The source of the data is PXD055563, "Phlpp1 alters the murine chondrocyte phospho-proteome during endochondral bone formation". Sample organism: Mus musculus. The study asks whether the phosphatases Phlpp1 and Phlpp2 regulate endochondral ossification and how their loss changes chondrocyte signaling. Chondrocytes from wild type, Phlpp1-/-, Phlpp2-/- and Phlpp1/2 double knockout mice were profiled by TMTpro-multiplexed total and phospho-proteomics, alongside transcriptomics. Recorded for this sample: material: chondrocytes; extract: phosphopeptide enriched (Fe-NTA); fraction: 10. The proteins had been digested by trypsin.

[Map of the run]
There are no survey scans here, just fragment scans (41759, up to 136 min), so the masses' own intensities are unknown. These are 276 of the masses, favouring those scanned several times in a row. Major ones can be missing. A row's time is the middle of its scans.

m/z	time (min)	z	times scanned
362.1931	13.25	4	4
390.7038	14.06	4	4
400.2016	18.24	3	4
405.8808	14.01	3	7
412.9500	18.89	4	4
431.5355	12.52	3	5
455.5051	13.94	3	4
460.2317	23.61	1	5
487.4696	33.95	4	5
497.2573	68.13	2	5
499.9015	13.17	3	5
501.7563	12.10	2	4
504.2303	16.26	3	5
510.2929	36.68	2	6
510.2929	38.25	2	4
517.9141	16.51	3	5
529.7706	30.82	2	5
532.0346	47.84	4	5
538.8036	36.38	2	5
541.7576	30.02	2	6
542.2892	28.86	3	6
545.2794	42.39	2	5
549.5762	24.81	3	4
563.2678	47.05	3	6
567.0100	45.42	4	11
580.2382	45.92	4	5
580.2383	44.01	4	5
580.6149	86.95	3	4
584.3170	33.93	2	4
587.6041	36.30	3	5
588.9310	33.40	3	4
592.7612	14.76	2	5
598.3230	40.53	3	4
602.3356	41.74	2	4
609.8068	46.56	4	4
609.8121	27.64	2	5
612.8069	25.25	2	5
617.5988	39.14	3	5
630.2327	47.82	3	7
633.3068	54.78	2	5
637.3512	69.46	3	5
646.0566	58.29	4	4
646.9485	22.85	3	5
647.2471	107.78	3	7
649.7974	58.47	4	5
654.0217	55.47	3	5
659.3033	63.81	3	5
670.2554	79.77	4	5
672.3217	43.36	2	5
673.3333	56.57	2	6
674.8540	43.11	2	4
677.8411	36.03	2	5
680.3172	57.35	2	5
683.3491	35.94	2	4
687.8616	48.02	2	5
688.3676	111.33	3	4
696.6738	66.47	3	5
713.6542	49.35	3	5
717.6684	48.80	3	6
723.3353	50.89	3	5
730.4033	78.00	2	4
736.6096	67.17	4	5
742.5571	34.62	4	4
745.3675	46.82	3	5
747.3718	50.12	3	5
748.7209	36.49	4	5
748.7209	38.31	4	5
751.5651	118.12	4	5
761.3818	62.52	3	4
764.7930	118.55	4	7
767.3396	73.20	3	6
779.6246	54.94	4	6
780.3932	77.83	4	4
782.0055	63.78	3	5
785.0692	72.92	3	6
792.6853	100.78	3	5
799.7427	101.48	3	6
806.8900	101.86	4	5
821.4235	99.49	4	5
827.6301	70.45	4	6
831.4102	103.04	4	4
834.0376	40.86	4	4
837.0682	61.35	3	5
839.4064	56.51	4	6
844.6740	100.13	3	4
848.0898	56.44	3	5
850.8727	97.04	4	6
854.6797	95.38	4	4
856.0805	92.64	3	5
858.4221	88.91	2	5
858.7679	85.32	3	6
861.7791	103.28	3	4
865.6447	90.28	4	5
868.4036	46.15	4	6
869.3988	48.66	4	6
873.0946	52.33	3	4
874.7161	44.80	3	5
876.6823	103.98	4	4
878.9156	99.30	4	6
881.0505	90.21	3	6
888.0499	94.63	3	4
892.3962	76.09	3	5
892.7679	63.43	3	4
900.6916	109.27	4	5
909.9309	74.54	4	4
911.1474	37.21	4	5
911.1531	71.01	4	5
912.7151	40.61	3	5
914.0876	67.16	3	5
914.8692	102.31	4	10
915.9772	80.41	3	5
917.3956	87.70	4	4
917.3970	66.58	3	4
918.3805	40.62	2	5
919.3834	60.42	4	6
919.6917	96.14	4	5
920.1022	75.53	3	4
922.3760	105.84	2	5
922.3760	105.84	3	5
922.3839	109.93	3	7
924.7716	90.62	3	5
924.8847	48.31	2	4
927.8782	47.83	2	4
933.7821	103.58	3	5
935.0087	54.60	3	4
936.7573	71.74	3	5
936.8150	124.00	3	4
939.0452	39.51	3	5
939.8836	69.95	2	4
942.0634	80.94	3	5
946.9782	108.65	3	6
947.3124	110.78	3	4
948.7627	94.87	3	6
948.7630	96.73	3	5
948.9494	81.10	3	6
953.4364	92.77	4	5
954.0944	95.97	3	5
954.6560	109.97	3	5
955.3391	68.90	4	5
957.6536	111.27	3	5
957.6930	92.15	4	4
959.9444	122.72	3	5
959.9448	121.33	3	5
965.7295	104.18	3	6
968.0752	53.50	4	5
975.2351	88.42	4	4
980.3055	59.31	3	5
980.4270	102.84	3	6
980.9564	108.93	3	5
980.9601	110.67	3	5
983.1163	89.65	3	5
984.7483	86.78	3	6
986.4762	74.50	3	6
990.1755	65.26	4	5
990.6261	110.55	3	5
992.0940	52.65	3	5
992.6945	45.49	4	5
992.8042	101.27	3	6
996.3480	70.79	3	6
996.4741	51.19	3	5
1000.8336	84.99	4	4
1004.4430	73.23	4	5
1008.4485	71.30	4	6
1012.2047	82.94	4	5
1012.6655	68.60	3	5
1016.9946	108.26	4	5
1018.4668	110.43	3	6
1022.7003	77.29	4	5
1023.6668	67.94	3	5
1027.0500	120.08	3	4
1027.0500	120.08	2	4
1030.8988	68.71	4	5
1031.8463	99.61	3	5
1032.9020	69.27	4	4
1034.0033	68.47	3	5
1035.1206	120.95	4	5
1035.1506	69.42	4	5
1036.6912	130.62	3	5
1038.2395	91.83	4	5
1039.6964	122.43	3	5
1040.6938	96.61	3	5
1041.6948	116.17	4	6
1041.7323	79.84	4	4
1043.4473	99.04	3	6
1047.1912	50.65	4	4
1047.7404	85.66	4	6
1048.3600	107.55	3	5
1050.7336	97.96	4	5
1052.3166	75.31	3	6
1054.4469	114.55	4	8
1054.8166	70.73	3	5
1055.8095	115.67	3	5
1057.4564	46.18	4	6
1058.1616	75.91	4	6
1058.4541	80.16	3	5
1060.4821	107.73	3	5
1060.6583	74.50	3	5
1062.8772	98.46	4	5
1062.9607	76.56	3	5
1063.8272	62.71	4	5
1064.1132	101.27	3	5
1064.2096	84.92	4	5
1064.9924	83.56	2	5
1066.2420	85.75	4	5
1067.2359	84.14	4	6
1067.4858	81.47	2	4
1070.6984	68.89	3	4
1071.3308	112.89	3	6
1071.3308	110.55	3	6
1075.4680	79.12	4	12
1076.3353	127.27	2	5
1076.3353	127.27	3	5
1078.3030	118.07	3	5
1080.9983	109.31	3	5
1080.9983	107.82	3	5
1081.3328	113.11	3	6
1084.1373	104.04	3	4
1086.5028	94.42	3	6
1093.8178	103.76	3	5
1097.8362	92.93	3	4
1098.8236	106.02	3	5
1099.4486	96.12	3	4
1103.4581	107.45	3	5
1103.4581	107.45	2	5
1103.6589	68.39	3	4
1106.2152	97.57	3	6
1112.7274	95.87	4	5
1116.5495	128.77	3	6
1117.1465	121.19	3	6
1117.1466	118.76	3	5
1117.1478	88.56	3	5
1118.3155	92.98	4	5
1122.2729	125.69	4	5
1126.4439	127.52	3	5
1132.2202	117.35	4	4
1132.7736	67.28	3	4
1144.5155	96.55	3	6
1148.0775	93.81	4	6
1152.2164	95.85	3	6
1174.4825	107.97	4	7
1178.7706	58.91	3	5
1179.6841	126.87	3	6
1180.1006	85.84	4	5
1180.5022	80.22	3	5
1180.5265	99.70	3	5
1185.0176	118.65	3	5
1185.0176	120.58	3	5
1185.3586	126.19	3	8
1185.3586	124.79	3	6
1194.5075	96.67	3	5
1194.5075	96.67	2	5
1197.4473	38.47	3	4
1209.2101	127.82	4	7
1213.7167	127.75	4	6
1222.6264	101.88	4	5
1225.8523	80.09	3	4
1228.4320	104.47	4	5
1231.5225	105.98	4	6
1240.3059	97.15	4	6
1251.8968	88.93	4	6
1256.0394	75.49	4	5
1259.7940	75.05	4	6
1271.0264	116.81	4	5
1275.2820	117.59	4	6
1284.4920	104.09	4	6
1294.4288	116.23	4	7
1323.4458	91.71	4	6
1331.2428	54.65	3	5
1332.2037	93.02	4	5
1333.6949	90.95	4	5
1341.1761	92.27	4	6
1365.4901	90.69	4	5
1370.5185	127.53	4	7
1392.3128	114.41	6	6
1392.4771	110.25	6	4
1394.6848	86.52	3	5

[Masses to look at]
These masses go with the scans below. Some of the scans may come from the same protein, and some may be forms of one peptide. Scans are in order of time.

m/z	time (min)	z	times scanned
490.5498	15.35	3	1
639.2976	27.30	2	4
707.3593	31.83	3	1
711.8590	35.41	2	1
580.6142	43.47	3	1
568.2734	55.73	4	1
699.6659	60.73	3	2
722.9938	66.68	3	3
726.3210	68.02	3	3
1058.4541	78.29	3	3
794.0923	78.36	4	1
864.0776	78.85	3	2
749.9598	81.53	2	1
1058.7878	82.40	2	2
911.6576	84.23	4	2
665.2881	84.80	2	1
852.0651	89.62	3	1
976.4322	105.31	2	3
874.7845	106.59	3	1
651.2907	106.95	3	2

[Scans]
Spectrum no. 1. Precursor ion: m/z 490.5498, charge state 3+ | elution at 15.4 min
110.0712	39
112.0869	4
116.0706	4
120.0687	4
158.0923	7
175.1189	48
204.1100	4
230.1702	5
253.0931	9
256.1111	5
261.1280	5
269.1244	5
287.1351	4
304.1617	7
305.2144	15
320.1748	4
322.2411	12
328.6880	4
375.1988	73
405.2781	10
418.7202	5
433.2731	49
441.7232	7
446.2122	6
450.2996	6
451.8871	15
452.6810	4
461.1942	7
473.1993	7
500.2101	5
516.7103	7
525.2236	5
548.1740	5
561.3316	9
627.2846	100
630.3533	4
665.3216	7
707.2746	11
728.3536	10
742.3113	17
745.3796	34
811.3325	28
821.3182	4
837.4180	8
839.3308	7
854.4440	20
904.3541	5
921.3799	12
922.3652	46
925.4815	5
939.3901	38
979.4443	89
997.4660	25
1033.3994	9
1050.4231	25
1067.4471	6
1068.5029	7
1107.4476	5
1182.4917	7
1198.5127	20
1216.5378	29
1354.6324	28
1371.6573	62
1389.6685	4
Annotated peaks:
mz,ion
175.12,y1 +R
304.16,y2 +E
375.20,y3 +A
627.28,y5 +HD
742.31,y6 +D
433.27,b1 +(+304.21)-Q
561.33,b2 +Q
158.09,y1-NH3
287.14,y2-NH3
473.20,y4-NH3
811.33,y7-H3PO4
939.39,y8-H3PO4
630.35,b3-H3PO4
745.38,b4-H3PO4
441.72,b5-H3PO4(2+)
997.47,b6-H3PO4
1068.50,b7-H3PO4
405.28,a1
253.09,int. DH
110.07,imm. H
112.09,imm. R-NH3
305.21,tag ion
Matches:
1. (+304.21)-QQS(+79.97)DHDAER | 99%

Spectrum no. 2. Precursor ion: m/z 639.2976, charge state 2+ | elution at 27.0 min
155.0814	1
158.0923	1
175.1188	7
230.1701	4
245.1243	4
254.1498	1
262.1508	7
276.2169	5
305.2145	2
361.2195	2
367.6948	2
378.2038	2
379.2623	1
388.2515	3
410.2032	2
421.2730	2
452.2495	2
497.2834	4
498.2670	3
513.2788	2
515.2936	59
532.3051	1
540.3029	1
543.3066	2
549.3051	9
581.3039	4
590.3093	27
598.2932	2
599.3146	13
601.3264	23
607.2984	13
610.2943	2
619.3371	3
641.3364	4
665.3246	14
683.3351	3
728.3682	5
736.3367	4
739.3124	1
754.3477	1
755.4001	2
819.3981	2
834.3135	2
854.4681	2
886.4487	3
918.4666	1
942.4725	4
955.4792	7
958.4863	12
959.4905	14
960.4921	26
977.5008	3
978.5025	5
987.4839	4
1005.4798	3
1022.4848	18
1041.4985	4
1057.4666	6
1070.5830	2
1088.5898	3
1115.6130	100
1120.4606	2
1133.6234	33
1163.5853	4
Annotated peaks:
mz,ion
175.12,y1 +R
262.15,y2 +S
361.22,y3 +V
515.29,y5 +PG
739.31,y7 +GS(+79.97)
452.25,b1 +(+304.21)-M(+15.99)
158.09,y1-NH3
245.12,y2-NH3
497.28,y5-H2O
498.27,y5-NH3
641.34,y7-H3PO4
728.37,y8-H3PO4
532.31,b3-CH4SO
665.32,b4-H3PO4
819.40,b6-H3PO4
918.47,b7-H3PO4
590.31,precursor-H3PO4(2+)
607.30,precursor-CH4SO(2+)
254.15,int. PGV
305.21,tag ion
Matches:
1. (+304.21)-M(+15.99)SGS(+79.97)PGVSR | 99%

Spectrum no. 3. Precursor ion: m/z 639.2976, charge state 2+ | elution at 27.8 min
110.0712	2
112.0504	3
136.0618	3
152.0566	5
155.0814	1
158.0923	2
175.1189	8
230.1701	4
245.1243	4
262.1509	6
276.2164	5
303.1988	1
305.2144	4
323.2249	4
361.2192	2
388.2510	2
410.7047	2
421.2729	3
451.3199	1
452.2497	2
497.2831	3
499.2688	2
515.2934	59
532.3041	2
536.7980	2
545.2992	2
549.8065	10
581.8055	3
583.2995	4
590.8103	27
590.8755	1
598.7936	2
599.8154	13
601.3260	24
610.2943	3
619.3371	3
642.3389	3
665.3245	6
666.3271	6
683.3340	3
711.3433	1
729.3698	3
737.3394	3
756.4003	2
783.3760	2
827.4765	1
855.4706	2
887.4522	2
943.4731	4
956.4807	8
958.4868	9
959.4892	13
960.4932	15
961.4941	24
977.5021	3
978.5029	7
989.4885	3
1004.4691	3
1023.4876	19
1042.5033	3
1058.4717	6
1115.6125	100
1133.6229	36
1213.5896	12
Same precursor as scan 2. Shared peaks include scan 2's b1, y1, y2, y3 and y5.
Annotated peaks:
mz,ion
175.12,y1 +R
262.15,y2 +S
361.22,y3 +V
515.29,y5 +PG
452.25,b1 +(+304.21)-M(+15.99)
158.09,y1-NH3
245.12,y2-NH3
497.28,y5-H2O
532.30,b3-CH4SO
665.32,b4-H3PO4
305.21,tag ion
Matches:
1. (+304.21)-M(+15.99)SGS(+79.97)PGVSR | 90%
2. (+304.21)-M(+15.99)S(+79.97)GSPGVSR | 10%

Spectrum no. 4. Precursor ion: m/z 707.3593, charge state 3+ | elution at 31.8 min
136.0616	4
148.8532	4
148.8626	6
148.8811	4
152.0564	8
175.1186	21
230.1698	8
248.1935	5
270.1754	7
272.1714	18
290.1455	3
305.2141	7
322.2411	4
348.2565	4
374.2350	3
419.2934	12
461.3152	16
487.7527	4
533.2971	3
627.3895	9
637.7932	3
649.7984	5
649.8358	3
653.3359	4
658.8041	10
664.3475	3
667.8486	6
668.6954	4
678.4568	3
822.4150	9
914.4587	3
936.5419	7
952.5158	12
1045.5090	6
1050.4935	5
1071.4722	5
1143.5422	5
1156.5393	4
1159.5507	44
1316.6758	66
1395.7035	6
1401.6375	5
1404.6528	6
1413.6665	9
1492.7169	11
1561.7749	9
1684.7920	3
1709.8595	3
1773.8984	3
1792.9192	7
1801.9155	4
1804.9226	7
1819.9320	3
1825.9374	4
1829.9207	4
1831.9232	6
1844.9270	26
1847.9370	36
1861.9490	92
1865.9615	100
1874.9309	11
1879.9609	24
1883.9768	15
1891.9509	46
Annotated peaks:
mz,ion
175.12,y1 +R
678.46,y3 +K(+304.21)A
936.54,y5 +EE
533.30,y6(2+) +E
1395.70,y10
461.32,b1 +(+304.21)-R
1561.77,y12-H3PO4
627.39,b3-H3PO4
305.21,tag ion
Matches:
1. (+304.21)-RPS(+79.97)SGGEEEEK(+304.21)AR | 85%

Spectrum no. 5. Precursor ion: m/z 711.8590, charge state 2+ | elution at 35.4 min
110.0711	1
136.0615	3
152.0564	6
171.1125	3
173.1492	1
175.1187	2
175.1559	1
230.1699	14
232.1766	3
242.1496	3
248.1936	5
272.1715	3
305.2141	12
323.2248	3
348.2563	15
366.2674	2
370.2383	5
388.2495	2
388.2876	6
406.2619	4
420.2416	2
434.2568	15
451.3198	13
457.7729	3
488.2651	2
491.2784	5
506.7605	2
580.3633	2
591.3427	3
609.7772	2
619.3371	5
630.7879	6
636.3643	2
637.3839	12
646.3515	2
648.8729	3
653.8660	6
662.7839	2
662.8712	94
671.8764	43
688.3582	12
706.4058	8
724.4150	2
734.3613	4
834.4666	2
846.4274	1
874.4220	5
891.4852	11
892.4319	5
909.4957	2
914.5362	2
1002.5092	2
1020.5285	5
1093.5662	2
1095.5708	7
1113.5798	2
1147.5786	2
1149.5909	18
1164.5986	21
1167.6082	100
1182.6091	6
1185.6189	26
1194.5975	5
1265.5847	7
Annotated peaks:
mz,ion
451.32,y1 +K(+304.21)
580.36,y2 +E
637.38,y3 +G
434.26,b1 +(+304.21)-E
491.28,b2 +G
619.34,b3 +Q
706.41,y4-H3PO4
834.47,y5-H3PO4
891.49,y6-H3PO4
688.36,b4-H3PO4
874.42,b6-H3PO4
406.26,a1
591.34,a3
662.87,precursor-H3PO4(2+)
305.21,tag ion
Matches:
1. (+304.21)-EGQS(+79.97)GEK(+304.21) | 99%

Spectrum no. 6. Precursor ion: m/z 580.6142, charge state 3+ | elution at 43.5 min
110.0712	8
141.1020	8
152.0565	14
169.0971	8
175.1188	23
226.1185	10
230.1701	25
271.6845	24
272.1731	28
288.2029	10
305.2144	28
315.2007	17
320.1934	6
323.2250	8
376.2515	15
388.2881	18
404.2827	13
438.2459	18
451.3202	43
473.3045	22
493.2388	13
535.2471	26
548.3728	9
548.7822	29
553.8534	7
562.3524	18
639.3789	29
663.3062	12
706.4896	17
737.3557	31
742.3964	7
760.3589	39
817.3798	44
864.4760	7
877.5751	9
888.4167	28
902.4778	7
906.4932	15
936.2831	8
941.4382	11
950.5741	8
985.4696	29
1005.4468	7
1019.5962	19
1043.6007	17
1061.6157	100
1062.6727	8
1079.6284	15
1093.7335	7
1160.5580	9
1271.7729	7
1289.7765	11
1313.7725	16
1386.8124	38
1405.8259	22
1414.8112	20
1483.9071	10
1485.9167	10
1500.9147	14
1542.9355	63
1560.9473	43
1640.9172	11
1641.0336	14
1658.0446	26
Annotated peaks:
mz,ion
175.12,y1 +R
535.25,y5
663.31,y6 +Q
760.36,y7 +P
817.38,y8 +G
888.42,y9 +A
985.47,y10 +P
493.24,y10(2+)
404.28,b1 +(+304.21)-V
473.30,b2-H3PO4
737.36,b4-H2O
226.12,int. PAG
305.21,tag ion
Matches:
1. (+304.21)-VS(+79.97)PSPAGPQGSSER | 98%

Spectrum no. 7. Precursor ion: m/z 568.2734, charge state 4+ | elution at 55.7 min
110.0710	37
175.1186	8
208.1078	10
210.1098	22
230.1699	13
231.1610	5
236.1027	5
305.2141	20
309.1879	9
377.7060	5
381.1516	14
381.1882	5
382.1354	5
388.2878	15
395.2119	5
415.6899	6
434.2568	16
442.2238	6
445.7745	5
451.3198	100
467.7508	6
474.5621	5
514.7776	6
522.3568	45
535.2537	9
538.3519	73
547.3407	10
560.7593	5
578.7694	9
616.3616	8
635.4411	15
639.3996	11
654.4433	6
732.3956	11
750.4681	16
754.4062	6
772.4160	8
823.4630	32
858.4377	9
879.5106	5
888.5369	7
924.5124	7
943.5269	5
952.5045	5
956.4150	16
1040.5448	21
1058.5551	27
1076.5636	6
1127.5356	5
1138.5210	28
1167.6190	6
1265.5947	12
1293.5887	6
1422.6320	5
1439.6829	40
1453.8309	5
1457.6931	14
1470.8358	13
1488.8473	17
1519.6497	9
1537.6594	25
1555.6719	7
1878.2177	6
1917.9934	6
Annotated peaks:
mz,ion
451.32,y1 +K(+304.21)
522.36,y2 +A
635.44,y3 +L
750.47,y4 +D
879.51,y5 +E
231.16,b1(2+) +(+304.21)-R
415.69,b4(2+) +SS(+79.97)D
309.19,b3-H3PO4(2+)
732.40,b4-H3PO4
395.21,b5-H3PO4(2+)
956.42,b6-H3PO4
535.25,b7-H3PO4(2+)
578.77,b8-H3PO4(2+)
1293.59,b9-H3PO4
1422.63,b10-H3PO4
1537.66,b11-H3PO4
382.14,int. HED
110.07,imm. H
305.21,tag ion
Matches:
1. (+304.21)-RSS(+79.97)DGS(+79.97)LSHEDLAK(+304.21) | 50%
2. (+304.21)-RS(+79.97)SDGS(+79.97)LSHEDLAK(+304.21) | 45%

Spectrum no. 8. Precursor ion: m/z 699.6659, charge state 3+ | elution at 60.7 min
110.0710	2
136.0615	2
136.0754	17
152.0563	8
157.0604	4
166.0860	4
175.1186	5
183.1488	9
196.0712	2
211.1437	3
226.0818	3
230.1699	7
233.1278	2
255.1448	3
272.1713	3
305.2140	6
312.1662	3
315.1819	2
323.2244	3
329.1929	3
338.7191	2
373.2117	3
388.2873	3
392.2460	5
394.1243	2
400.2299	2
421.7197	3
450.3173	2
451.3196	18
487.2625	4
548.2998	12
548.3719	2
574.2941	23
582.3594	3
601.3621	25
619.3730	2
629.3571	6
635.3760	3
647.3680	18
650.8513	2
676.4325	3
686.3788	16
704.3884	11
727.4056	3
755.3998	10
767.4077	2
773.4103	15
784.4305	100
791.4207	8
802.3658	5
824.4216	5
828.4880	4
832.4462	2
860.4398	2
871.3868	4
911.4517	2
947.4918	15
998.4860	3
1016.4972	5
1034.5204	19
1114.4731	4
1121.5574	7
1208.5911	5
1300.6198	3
Annotated peaks:
mz,ion
175.12,y1 +R
272.17,y2 +P
329.19,y3 +G
400.23,y4 +A
487.26,y5 +S
574.29,y6 +S
784.43,y8 +PI
947.49,y9 +Y
1034.52,y10 +S
1121.56,y11 +S
1208.59,y12 +S
392.25,b1 +(+304.21)-S
802.37,b5
255.14,y2-NH3
312.17,y3-NH3
767.41,y8-NH3
548.30,b3-H3PO4
647.37,b4-H3PO4
704.39,b5-H3PO4
791.42,b6-H3PO4
871.39,b6-H2O
183.15,int. PI-CO
211.14,int. PI
136.08,imm. Y
305.21,tag ion
Matches:
1. (+304.21)-SSS(+79.97)VGSSSSYPISSAGPR | 65%
2. (+304.21)-SS(+79.97)SVGSSSSYPISSAGPR | 30%

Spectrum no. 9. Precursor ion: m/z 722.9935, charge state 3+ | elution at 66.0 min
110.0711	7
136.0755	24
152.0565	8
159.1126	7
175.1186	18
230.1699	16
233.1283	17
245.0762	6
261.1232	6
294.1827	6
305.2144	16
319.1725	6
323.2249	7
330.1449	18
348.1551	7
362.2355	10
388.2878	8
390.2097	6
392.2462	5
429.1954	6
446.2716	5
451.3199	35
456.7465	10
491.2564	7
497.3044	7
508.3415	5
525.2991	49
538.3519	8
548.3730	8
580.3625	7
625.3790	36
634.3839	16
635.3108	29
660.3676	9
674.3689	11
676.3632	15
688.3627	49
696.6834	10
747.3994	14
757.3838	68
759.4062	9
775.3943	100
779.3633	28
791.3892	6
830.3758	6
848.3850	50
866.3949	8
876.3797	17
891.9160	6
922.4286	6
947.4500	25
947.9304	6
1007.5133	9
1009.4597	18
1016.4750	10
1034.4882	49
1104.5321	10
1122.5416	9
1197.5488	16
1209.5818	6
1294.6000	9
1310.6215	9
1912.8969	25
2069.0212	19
Annotated peaks:
mz,ion
175.12,y1 +R
319.17,y3 +GS
390.21,y4 +A
491.26,y5 +T
635.31,y7 +GS
779.36,y9 +GS
362.24,b1 +(+304.21)-G
525.30,b2 +Y
688.36,b3 +Y
775.39,b4 +S
1122.54,b7 +PYS
848.39,y10-H3PO4
947.45,y11-H3PO4
1034.49,y12-H3PO4
1197.55,y13-H3PO4
1294.60,y14-H3PO4
757.38,b4-H2O
1104.53,b7-H2O
497.30,a2
660.37,a3
747.40,a4
233.13,int. PY-CO
261.12,int. PY
330.14,int. YSP-H2O
348.16,int. YSP
136.08,imm. Y
305.21,tag ion
Matches:
1. (+304.21)-GYYSPYSVS(+79.97)GSGSTAGSR | 95%

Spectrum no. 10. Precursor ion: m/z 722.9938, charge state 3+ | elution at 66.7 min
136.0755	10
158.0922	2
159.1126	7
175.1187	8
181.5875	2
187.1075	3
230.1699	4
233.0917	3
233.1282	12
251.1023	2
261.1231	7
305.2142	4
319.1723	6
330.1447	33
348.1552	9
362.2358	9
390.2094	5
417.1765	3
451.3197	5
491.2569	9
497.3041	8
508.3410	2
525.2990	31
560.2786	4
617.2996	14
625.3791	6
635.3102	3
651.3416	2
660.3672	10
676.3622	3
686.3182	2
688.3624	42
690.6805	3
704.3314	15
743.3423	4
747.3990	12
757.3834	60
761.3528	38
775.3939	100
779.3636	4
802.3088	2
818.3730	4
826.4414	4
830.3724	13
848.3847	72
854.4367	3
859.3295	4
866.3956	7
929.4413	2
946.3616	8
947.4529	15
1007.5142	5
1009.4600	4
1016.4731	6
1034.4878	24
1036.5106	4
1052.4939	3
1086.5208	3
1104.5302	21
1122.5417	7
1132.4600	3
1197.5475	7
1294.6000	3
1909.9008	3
Same precursor as scan 9. A modification may sit on another residue here, which would move the fragments between the two sites. The peaks in common include that scan's b2, b3, b4, b7, y1, y3, y4 and y5.
Annotated peaks:
mz,ion
175.12,y1 +R
319.17,y3 +GS
390.21,y4 +A
491.26,y5 +T
802.31,y8 +SGS(+79.97)
859.33,y9 +G
946.36,y10 +S
1132.46,y12 +SV
362.24,b1 +(+304.21)-G
525.30,b2 +Y
688.36,b3 +Y
775.39,b4 +S
1122.54,b7 +PYS
158.09,y1-NH3
560.28,y6-H3PO4
617.30,y7-H3PO4
704.33,y8-H3PO4
761.35,y9-H3PO4
848.38,y10-H3PO4
947.45,y11-H3PO4
1034.49,y12-H3PO4
1197.55,y13-H3PO4
1294.60,y14-H3PO4
757.38,b4-H2O
854.44,b5-H2O
1104.53,b7-H2O
497.30,a2
660.37,a3
747.40,a4
159.11,int. SV-CO
187.11,int. SV
233.09,int. YS-H2O
233.13,int. PY-CO
251.10,int. YS
261.12,int. PY
330.14,int. YSP-H2O
348.16,int. YSP
136.08,imm. Y
305.21,tag ion
Matches:
1. (+304.21)-GYYSPYSVSGSGS(+79.97)TAGSR | 80%
2. (+304.21)-GYYSPYSVSGS(+79.97)GSTAGSR | 15%

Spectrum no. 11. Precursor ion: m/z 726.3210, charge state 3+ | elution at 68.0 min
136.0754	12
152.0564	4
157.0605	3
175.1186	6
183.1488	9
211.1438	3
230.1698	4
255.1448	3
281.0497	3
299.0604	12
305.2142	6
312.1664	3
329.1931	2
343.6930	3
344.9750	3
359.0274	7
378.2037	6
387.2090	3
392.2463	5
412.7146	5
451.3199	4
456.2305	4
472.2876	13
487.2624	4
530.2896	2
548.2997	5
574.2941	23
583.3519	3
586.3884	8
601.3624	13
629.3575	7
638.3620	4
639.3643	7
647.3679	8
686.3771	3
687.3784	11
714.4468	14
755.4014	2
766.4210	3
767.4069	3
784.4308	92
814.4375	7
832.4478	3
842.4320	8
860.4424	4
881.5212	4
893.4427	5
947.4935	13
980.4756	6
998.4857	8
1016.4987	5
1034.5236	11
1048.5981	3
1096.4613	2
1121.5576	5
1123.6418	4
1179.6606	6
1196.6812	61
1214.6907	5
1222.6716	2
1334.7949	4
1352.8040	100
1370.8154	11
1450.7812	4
Annotated peaks:
mz,ion
175.12,y1 +R
329.19,y3 +GP
487.26,y5 +SA
574.29,y6 +S
687.38,y7 +I
784.43,y8 +P
947.49,y9 +Y
1034.52,y10 +S
1121.56,y11 +S
392.25,b1 +(+304.21)-S
255.14,y2-NH3
312.17,y3-NH3
766.42,y8-H2O
767.41,y8-NH3
548.30,b3-H3PO4
647.37,b4-H3PO4
136.08,imm. Y
305.21,tag ion
Matches:
1. (+304.21)-SSS(+79.97)VGS(+79.97)SSSYPISSAGPR | 30%
2. (+304.21)-SS(+79.97)SVGS(+79.97)SSSYPISSAGPR | 25%
3. (+304.21)-SSS(+79.97)VGSS(+79.97)SSYPISSAGPR | 20%
4. (+304.21)-SS(+79.97)SVGSS(+79.97)SSYPISSAGPR | 15%

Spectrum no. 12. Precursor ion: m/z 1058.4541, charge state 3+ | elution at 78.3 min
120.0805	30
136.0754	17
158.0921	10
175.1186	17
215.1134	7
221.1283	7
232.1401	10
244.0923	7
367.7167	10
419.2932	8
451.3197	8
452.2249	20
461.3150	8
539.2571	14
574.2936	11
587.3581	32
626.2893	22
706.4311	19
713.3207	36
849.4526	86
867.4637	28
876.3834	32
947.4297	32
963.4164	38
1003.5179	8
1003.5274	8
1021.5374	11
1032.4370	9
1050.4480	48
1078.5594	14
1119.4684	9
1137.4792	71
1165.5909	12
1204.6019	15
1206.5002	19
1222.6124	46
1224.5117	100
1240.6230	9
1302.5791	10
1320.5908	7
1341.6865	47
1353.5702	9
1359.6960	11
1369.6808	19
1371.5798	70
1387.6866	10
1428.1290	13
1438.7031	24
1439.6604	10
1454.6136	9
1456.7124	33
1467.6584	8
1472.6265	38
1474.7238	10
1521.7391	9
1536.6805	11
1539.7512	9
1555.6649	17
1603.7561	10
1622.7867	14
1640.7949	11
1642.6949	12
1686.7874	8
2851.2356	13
Annotated peaks:
mz,ion
175.12,y1 +R
232.14,y2 +G
452.22,y4 +GY
539.26,y5 +S
626.29,y6 +S
713.32,y7 +S
876.38,y8 +Y
963.42,y9 +S
1050.45,y10 +S
1137.48,y11 +S
1224.51,y12 +S
1371.58,y13 +F
1472.63,y14 +T
461.32,b1 +(+304.21)-R
947.43,b5
1320.59,b10
1467.66,b11 +F
158.09,y1-NH3
215.11,y2-NH3
1032.44,y10-H2O
1119.47,y11-H2O
1206.50,y12-H2O
1353.57,y13-H2O
1454.61,y14-H2O
1555.66,y15-CH4SO
1642.69,y16-CH4SO
587.36,b3-H3PO4
367.72,b4-H3PO4(2+)
849.45,b5-H3PO4
1021.54,b7-H3PO4
1078.56,b8-H3PO4
1165.59,b9-H3PO4
1222.61,b10-H3PO4
1302.58,b10-H2O
1369.68,b11-H3PO4
1456.71,b12-H3PO4
1536.68,b12-H2O
1603.76,b13-H3PO4
1439.66,a11
120.08,imm. F
136.08,imm. Y
Matches:
1. (+304.21)-RGS(+79.97)FDATGSGFSM(+15.99)TFSSSSYSSSGYGR | 99%

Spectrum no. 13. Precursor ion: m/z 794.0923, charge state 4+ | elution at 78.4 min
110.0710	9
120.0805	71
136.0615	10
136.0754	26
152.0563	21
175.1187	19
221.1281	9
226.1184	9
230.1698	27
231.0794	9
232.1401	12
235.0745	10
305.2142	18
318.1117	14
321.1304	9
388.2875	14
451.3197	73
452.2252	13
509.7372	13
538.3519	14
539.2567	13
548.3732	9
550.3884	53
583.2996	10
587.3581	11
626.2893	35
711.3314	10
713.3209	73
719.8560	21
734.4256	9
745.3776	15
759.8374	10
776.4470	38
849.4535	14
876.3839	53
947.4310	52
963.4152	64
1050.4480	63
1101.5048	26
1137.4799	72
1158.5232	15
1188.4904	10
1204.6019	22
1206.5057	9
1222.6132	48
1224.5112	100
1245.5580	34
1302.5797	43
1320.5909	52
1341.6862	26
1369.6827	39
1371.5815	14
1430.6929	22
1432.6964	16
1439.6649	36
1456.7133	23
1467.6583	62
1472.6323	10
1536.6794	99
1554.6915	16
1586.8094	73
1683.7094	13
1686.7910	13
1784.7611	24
Same neutral mass as scan 12, in a different charge state and at about the same time. The peaks in common include scan 12's y7, y8, y9, y10, y11, y12, y13 and y14.
Annotated peaks:
mz,ion
175.12,y1 +R
232.14,y2 +G
452.23,y4 +GY
539.26,y5 +S
626.29,y6 +S
713.32,y7 +S
876.38,y8 +Y
963.42,y9 +S
1050.45,y10 +S
1137.48,y11 +S
1224.51,y12 +S
1371.58,y13 +F
1472.63,y14 +T
947.43,b5
509.74,b6(2+) +A
1320.59,b10
1467.66,b11 +F
1554.69,b12 +S
1206.51,y12-H2O
587.36,b3-H3PO4
734.43,b4-H3PO4
849.45,b5-H3PO4
1101.50,b7-H2O
1158.52,b8-H2O
1245.56,b9-H2O
583.30,b9-H3PO4(2+)
1222.61,b10-H3PO4
1302.58,b10-H2O
1369.68,b11-H3PO4
1456.71,b12-H3PO4
1536.68,b12-H2O
1683.71,b13-H2O
1784.76,b14-H2O
1439.66,a11
235.07,int. SM(+15.99)
120.08,imm. F
136.08,imm. Y
305.21,tag ion
Matches:
1. (+304.21)-RGS(+79.97)FDATGSGFSM(+15.99)TFSSSSYSSSGYGR | 99%

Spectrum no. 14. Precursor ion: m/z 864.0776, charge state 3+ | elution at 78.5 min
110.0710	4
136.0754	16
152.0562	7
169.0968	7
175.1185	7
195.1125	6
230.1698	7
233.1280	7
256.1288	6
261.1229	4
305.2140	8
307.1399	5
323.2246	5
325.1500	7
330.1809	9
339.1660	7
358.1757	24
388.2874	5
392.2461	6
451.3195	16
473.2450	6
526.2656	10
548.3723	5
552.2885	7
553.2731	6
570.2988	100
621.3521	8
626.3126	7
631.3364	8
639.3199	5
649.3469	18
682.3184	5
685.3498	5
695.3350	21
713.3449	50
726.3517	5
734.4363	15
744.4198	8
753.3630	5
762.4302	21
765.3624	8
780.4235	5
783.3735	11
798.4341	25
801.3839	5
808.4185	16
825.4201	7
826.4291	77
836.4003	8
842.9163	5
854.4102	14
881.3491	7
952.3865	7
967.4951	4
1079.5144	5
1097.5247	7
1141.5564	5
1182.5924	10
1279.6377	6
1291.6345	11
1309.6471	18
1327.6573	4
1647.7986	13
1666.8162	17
Annotated peaks:
mz,ion
175.12,y1 +R
473.25,y5
570.30,y6 +P
881.35,y9 +GSS(+79.97)
952.39,y10 +A
392.25,b1 +(+304.21)-S
626.31,b3 +M(+15.99)S
713.34,b4 +S
826.43,b5 +I
552.29,y6-H2O
553.27,y6-NH3
639.32,y7-H3PO4
726.35,y8-H3PO4
783.37,y9-H3PO4
854.41,y10-H3PO4
967.50,y11-H3PO4
1141.56,y13-H3PO4
1309.65,y15-H3PO4
1666.82,y18-H3PO4
649.35,b4-CH4SO
695.34,b4-H2O
762.43,b5-CH4SO
808.42,b5-H2O
685.35,a4
798.43,a5
169.10,int. PA
195.11,int. PP
233.13,int. PY-CO
256.13,int. PAS
261.12,int. PY
339.17,int. PPGS
358.18,int. PPY
526.27,int. PPYPA
136.08,imm. Y
305.21,tag ion
Matches:
1. (+304.21)-SM(+15.99)SSIPPYPASSLAGSS(+79.97)PPGSGR | 95%

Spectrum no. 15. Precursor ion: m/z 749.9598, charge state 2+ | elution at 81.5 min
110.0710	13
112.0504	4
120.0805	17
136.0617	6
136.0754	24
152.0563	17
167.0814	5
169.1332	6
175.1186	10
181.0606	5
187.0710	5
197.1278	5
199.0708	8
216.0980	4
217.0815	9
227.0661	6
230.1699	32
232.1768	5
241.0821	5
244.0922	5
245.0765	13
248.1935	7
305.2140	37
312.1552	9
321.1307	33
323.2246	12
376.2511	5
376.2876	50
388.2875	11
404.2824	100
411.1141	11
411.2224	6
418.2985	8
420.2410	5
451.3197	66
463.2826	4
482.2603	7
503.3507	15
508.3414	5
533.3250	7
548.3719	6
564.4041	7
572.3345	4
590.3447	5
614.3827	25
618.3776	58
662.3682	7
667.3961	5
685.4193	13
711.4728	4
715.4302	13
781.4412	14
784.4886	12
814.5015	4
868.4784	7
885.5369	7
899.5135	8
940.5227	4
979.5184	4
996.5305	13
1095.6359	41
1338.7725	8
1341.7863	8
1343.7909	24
Annotated peaks:
mz,ion
451.32,y1 +K(+304.21)
614.38,y2 +Y
685.42,y3 +A
784.49,y4 +V
899.51,y5 +D
1095.64,y7 +PV
404.28,b1 +(+304.21)-V
715.43,b4 +PVD
814.50,b5 +V
885.54,b6 +A
376.29,a1
169.13,int. PV-CO
197.13,int. PV
312.16,int. PVD
411.22,int. PVDV
482.26,int. PVDVA
136.08,imm. Y
305.21,tag ion
Matches:
1. (+304.21)-VPVDVAYK(+304.21) | 99%

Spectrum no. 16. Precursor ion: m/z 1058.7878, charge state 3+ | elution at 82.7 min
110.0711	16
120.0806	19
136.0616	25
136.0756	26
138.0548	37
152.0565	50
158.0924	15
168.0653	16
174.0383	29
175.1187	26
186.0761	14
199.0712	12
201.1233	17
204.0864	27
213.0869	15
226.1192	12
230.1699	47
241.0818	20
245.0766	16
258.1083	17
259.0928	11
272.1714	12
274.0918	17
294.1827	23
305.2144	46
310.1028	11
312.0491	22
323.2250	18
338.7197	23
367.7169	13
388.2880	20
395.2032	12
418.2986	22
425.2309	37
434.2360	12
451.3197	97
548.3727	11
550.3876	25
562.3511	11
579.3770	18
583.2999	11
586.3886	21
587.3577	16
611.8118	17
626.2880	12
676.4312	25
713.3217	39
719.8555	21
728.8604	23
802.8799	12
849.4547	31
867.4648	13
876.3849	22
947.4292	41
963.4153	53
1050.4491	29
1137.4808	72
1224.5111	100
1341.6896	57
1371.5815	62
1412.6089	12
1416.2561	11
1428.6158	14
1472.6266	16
Annotated peaks:
mz,ion
175.12,y1 +R
395.20,y3 +YG
626.29,y6 +SSG
713.32,y7 +S
876.38,y8 +Y
963.42,y9 +S
1050.45,y10 +S
1137.48,y11 +S
1224.51,y12 +S
1371.58,y13 +F
1472.63,y14 +T
947.43,b5
158.09,y1-NH3
587.36,b3-H3PO4
294.18,b3-H3PO4(2+)
367.72,b4-H3PO4(2+)
849.45,b5-H3PO4
425.23,b5-H3PO4(2+)
583.30,b9-H3PO4(2+)
611.81,b10-H3PO4(2+)
728.86,b12-H3PO4(2+)
120.08,imm. F
136.08,imm. Y
305.21,tag ion
Matches:
1. (+304.21)-RGS(+79.97)FDATGSGFSM(+15.99)TFSSSSYSSSGYGR isolated at M+1 | 99%

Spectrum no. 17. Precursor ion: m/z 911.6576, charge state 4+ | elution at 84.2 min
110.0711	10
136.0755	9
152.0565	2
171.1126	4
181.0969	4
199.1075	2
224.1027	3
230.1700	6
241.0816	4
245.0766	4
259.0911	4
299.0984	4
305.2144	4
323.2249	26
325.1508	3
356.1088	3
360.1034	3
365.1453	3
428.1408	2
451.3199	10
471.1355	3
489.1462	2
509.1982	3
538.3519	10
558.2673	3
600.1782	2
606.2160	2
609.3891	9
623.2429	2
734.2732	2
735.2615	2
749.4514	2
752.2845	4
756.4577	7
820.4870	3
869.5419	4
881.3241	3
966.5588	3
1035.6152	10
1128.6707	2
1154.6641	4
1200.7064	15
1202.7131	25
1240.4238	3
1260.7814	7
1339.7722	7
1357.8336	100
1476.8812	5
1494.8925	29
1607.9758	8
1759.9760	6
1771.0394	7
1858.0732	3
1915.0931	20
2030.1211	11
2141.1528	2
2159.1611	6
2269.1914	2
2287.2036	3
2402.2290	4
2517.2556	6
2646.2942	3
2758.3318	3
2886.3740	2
Annotated peaks:
mz,ion
451.32,y1 +K(+304.21)
538.35,y2 +S
609.39,y3 +A
756.46,y4 +F
869.54,y5 +L
1035.62,y7-H3PO4
110.07,imm. H
136.08,imm. Y
305.21,tag ion
Matches:
1. (+304.21)-SGPTSDNEEEDDEEDGSYLHPS(+79.97)LFASK(+304.21) | 30%
2. (+304.21)-SGPTS(+79.97)DNEEEDDEEDGSYLHPSLFASK(+304.21) | 10%
3. (+304.21)-SGPTSDNEEEDDEEDGSY(+79.97)LHPSLFASK(+304.21) | 10%
4. (+304.21)-SGPTSDNEEEDDEEDGS(+79.97)YLHPSLFASK(+304.21) | 5%

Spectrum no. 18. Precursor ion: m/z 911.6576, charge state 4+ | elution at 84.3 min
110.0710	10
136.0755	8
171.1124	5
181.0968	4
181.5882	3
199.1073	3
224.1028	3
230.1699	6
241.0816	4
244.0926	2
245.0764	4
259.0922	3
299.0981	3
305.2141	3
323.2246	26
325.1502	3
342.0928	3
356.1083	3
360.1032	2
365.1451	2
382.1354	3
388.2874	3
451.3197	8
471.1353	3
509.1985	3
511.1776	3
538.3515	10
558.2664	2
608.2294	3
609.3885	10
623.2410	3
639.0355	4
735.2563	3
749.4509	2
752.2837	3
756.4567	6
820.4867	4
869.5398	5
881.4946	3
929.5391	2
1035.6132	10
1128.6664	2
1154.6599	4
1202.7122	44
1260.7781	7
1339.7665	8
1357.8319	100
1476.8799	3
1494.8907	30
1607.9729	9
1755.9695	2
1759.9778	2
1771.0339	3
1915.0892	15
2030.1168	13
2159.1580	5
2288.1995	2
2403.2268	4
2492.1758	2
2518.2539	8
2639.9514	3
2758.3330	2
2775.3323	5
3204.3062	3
Annotated peaks:
mz,ion
451.32,y1 +K(+304.21)
538.35,y2 +S
609.39,y3 +A
756.46,y4 +F
869.54,y5 +L
1035.61,y7-H3PO4
110.07,imm. H
136.08,imm. Y
305.21,tag ion
Matches:
1. (+304.21)-SGPTSDNEEEDDEEDGSYLHPS(+79.97)LFASK(+304.21) | 25%
2. (+304.21)-SGPTS(+79.97)DNEEEDDEEDGSYLHPSLFASK(+304.21) | 10%
3. (+304.21)-SGPTSDNEEEDDEEDGSY(+79.97)LHPSLFASK(+304.21) | 10%
4. (+304.21)-SGPT(+79.97)SDNEEEDDEEDGSYLHPSLFASK(+304.21) | 5%

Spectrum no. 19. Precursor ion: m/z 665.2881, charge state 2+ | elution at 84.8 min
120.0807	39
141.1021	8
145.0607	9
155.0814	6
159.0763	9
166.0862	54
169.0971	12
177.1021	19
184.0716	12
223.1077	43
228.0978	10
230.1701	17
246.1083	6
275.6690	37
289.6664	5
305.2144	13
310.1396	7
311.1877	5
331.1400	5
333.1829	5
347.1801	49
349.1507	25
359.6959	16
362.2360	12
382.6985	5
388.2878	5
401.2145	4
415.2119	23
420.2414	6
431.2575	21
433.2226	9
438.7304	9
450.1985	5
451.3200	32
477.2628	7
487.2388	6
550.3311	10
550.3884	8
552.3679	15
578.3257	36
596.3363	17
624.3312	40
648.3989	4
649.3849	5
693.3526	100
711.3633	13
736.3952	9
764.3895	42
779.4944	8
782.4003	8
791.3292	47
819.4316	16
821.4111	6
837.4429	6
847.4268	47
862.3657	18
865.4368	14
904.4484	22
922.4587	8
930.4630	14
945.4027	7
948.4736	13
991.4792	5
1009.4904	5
Annotated peaks:
mz,ion
166.09,y1 +F
223.11,y2 +G
310.14,y3 +S
362.24,b1 +(+304.21)-G
791.33,b4 +S(+79.97)FD
862.37,b5 +A
349.15,y4-H2O
450.20,y5-H2O
431.26,b2-H3PO4
578.33,b3-H3PO4
693.35,b4-H3PO4
764.39,b5-H3PO4
865.44,b6-H3PO4
945.40,b6-H2O
922.46,b7-H3PO4
1009.49,b8-H3PO4
145.06,int. GS
159.08,int. TG
228.10,int. TGS-H2O
246.11,int. TGS
120.08,imm. F
305.21,tag ion
Matches:
1. (+304.21)-GS(+79.97)FDATGSGF | 99%

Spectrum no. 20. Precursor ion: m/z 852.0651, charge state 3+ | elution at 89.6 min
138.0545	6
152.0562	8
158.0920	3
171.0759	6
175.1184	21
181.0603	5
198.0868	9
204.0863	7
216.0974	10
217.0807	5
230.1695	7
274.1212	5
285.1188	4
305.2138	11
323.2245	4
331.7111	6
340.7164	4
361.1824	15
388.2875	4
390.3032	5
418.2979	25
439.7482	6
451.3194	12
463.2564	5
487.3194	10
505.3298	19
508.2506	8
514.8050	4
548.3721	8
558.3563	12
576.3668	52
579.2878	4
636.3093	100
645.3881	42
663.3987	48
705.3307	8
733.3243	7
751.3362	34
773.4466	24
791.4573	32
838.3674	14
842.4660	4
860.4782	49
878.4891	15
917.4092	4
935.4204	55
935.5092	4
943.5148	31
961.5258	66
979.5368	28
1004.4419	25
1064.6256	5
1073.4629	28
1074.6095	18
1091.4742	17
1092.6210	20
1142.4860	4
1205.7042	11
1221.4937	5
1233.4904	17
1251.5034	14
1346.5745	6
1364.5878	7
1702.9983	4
Annotated peaks:
mz,ion
175.12,y1 +R
361.18,y3 +GE
508.25,y4 +F
579.29,y5 +A
636.31,y6 +G
751.34,y7 +N(+0.98)
838.37,y8 +S
935.42,y9 +P
418.30,b1 +(+304.21)-L
505.33,b2 +S
576.37,b3 +A
663.40,b4 +S
791.46,b5 +Q
878.49,b6 +S
979.54,b7 +T
1092.62,b8 +L
1205.70,b9 +L
158.09,y1-NH3
733.32,y7-H2O
917.41,y9-H2O
1004.44,y10-H2O
1091.47,y11-H3PO4
1251.50,y12-H3PO4
1364.59,y13-H3PO4
487.32,b2-H2O
558.36,b3-H2O
645.39,b4-H2O
773.45,b5-H2O
860.48,b6-H2O
961.53,b7-H2O
1074.61,b8-H2O
390.30,a1
548.37,a3
1064.63,a8
198.09,int. SQ-H2O
216.10,int. SQ
274.12,int. LC(+57.02)
305.21,tag ion
Matches:
1. (+304.21)-LSASQSTLLC(+57.02)S(+79.97)SPSN(+0.98)GAFGER | 90%

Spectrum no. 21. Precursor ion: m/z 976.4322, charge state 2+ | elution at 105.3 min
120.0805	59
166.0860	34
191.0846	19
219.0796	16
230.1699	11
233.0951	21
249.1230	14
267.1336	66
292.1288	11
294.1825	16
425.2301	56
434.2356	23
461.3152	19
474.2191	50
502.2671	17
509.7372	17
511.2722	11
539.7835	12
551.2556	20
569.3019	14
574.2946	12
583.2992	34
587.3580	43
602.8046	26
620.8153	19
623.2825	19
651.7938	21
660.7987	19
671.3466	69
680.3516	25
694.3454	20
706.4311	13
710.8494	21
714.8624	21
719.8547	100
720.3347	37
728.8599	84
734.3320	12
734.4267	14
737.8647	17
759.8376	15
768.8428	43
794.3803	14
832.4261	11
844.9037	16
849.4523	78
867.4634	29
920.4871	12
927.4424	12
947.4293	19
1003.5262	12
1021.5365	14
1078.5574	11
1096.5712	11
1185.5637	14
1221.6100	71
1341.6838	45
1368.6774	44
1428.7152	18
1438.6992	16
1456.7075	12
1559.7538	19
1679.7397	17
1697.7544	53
Annotated peaks:
mz,ion
166.09,y1 +F
267.13,y2 +T
461.32,b1 +(+304.21)-R
947.43,b5
660.80,b10(2+)
734.33,b11(2+) +F
249.12,y2-H2O
587.36,b3-H3PO4
734.43,b4-H3PO4
849.45,b5-H3PO4
920.49,b6-H3PO4
1021.54,b7-H3PO4
511.27,b7-H3PO4(2+)
551.26,b7-H2O(2+)
1078.56,b8-H3PO4
539.78,b8-H3PO4(2+)
583.30,b9-H3PO4(2+)
623.28,b9-H2O(2+)
651.79,b10-H2O(2+)
1456.71,b12-H3PO4
728.86,b12-H3PO4(2+)
768.84,b12-H2O(2+)
794.38,b13-H3PO4(2+)
844.90,b14-H3PO4(2+)
927.44,precursor-H3PO4(2+)
191.08,int. SM-CO
219.08,int. SM
233.10,int. MT
292.13,int. SGF
120.08,imm. F
Matches:
1. (+304.21)-RGS(+79.97)FDATGSGFSMTF | 99%

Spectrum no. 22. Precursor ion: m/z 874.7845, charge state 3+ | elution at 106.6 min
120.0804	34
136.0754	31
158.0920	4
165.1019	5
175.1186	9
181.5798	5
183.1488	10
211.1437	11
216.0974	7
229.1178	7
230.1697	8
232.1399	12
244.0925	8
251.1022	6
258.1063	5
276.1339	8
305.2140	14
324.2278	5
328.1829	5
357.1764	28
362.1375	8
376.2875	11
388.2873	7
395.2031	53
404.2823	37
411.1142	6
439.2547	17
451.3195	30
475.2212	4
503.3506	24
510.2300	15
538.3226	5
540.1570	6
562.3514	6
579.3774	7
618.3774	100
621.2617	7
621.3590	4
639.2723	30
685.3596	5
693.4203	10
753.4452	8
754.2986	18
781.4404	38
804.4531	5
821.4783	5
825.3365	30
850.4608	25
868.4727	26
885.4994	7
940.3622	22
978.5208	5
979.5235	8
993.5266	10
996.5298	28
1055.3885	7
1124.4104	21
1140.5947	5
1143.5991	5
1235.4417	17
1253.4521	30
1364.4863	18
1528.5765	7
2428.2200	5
Annotated peaks:
mz,ion
451.32,y1 +K(+304.21)
579.38,y2 +Q
693.42,y3 +N
821.48,y4 +Q
993.53,y6 +GD
229.12,b2 +ID
357.18,b3 +Q
1140.59,b10
562.35,y2-NH3
804.45,y4-NH3
120.08,imm. F
305.21,tag ion
Matches:
1. IDQVPIIDVM(+15.99)INDFGDQNQK(+304.21) | 85%

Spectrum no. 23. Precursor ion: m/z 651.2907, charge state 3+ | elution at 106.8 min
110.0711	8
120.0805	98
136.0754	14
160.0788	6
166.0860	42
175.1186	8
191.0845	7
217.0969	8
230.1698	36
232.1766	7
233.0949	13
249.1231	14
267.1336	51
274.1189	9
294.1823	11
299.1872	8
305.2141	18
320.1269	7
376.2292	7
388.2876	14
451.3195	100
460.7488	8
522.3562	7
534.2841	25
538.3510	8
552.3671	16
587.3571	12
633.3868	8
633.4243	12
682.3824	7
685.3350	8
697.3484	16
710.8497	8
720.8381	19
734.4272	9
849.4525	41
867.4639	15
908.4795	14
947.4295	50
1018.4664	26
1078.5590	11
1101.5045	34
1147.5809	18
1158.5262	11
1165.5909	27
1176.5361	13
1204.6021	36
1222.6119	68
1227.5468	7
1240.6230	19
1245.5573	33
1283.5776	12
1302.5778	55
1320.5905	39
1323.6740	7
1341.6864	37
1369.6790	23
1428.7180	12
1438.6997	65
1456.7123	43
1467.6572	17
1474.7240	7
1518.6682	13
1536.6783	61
The same neutral mass as scan 21, at another charge, but 2 min later. The peaks in common include that scan's b5, y1 and y2.
Annotated peaks:
mz,ion
166.09,y1 +F
267.13,y2 +T
685.34,b3 +(+304.21)-RGS(+79.97)
947.43,b5 +FD
1018.47,b6 +A
1176.54,b8 +TG
1320.59,b10 +SG
1467.66,b11 +F
249.12,y2-H2O
587.36,b3-H3PO4
294.18,b3-H3PO4(2+)
734.43,b4-H3PO4
849.45,b5-H3PO4
460.75,b6-H3PO4(2+)
1101.50,b7-H2O
1078.56,b8-H3PO4
1158.53,b8-H2O
1165.59,b9-H3PO4
1245.56,b9-H2O
1222.61,b10-H3PO4
1302.58,b10-H2O
1369.68,b11-H3PO4
1456.71,b12-H3PO4
1536.68,b12-H2O
233.09,int. MT
320.13,int. SMT
120.08,imm. F
305.21,tag ion
Matches:
1. (+304.21)-RGS(+79.97)FDATGSGFSMTF | 99%

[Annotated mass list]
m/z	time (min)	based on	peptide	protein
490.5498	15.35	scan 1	(+304.21)-QQS(+79.97)DHDAER	Plec
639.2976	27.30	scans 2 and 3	(+304.21)-M(+15.99)SGS(+79.97)PGVSR	Sfswap
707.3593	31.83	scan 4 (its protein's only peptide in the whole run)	(+304.21)-RPS(+79.97)SGGEEEEK(+304.21)AR	Ccar2 (rests on one peptide)
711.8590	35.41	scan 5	(+304.21)-EGQS(+79.97)GEK(+304.21)	Col11a1 (or a close relative)
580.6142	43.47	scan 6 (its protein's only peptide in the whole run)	(+304.21)-VS(+79.97)PSPAGPQGSSER	Parp12 (rests on one peptide)
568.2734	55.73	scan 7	(+304.21)-RSS(+79.97)DGS(+79.97)LSHEDLAK(+304.21) (site uncertain)	Ppfia1
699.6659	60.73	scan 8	(+304.21)-SSS(+79.97)VGSSSSYPISSAGPR (site uncertain)	Plec
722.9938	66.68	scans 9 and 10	(+304.21)-GYYSPYSVS(+79.97)GSGSTAGSR	Plec
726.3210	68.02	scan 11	(+304.21)-SSS(+79.97)VGS(+79.97)SSSYPISSAGPR (site uncertain)	Plec
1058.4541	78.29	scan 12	(+304.21)-RGS(+79.97)FDATGSGFSM(+15.99)TFSSSSYSSSGYGR	Plec
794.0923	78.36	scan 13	(+304.21)-RGS(+79.97)FDATGSGFSM(+15.99)TFSSSSYSSSGYGR	Plec
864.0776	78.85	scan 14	(+304.21)-SM(+15.99)SSIPPYPASSLAGSS(+79.97)PPGSGR	Ppfia1
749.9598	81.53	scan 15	(+304.21)-VPVDVAYK(+304.21)	Plec
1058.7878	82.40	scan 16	(+304.21)-RGS(+79.97)FDATGSGFSM(+15.99)TFSSSSYSSSGYGR isolated at M+1	Plec
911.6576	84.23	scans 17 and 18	(+304.21)-SGPTSDNEEEDDEEDGSYLHPS(+79.97)LFASK(+304.21) (only a guess)	Sfswap, if the peptide is right
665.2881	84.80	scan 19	(+304.21)-GS(+79.97)FDATGSGF	Plec
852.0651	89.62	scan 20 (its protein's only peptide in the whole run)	(+304.21)-LSASQSTLLC(+57.02)S(+79.97)SPSN(+0.98)GAFGER	Tbx15 (rests on one peptide)
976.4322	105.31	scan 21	(+304.21)-RGS(+79.97)FDATGSGFSMTF	Plec
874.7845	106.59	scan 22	IDQVPIIDVM(+15.99)INDFGDQNQK(+304.21)	Col11a1
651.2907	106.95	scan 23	(+304.21)-RGS(+79.97)FDATGSGFSMTF	Plec

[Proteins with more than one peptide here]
- Scans 1, 8, 9, 10, 11, 12, 13, 15, 16, 19, 21 and 23: 7 peptides of Plectin (Plec, Q9QXS1). These scans cover residues 2584-2592, 2968-2975, 4391-4408, 4617-4634 and 4647-4673 of its 4691 residues.
- Scans 5 and 22: 2 peptides of Collagen alpha-1(XI) chain (Col11a1, Q61245). These scans cover residues 736-742 and 1773-1792 of its 1804 residues. 1 of the peptides could also come from a close relative.
- Scans 7 and 14: 2 peptides of Liprin-alpha 1 (Ppfia1, B8QI33). These scans cover residues 237-250 and 701-723 of its 1267 residues.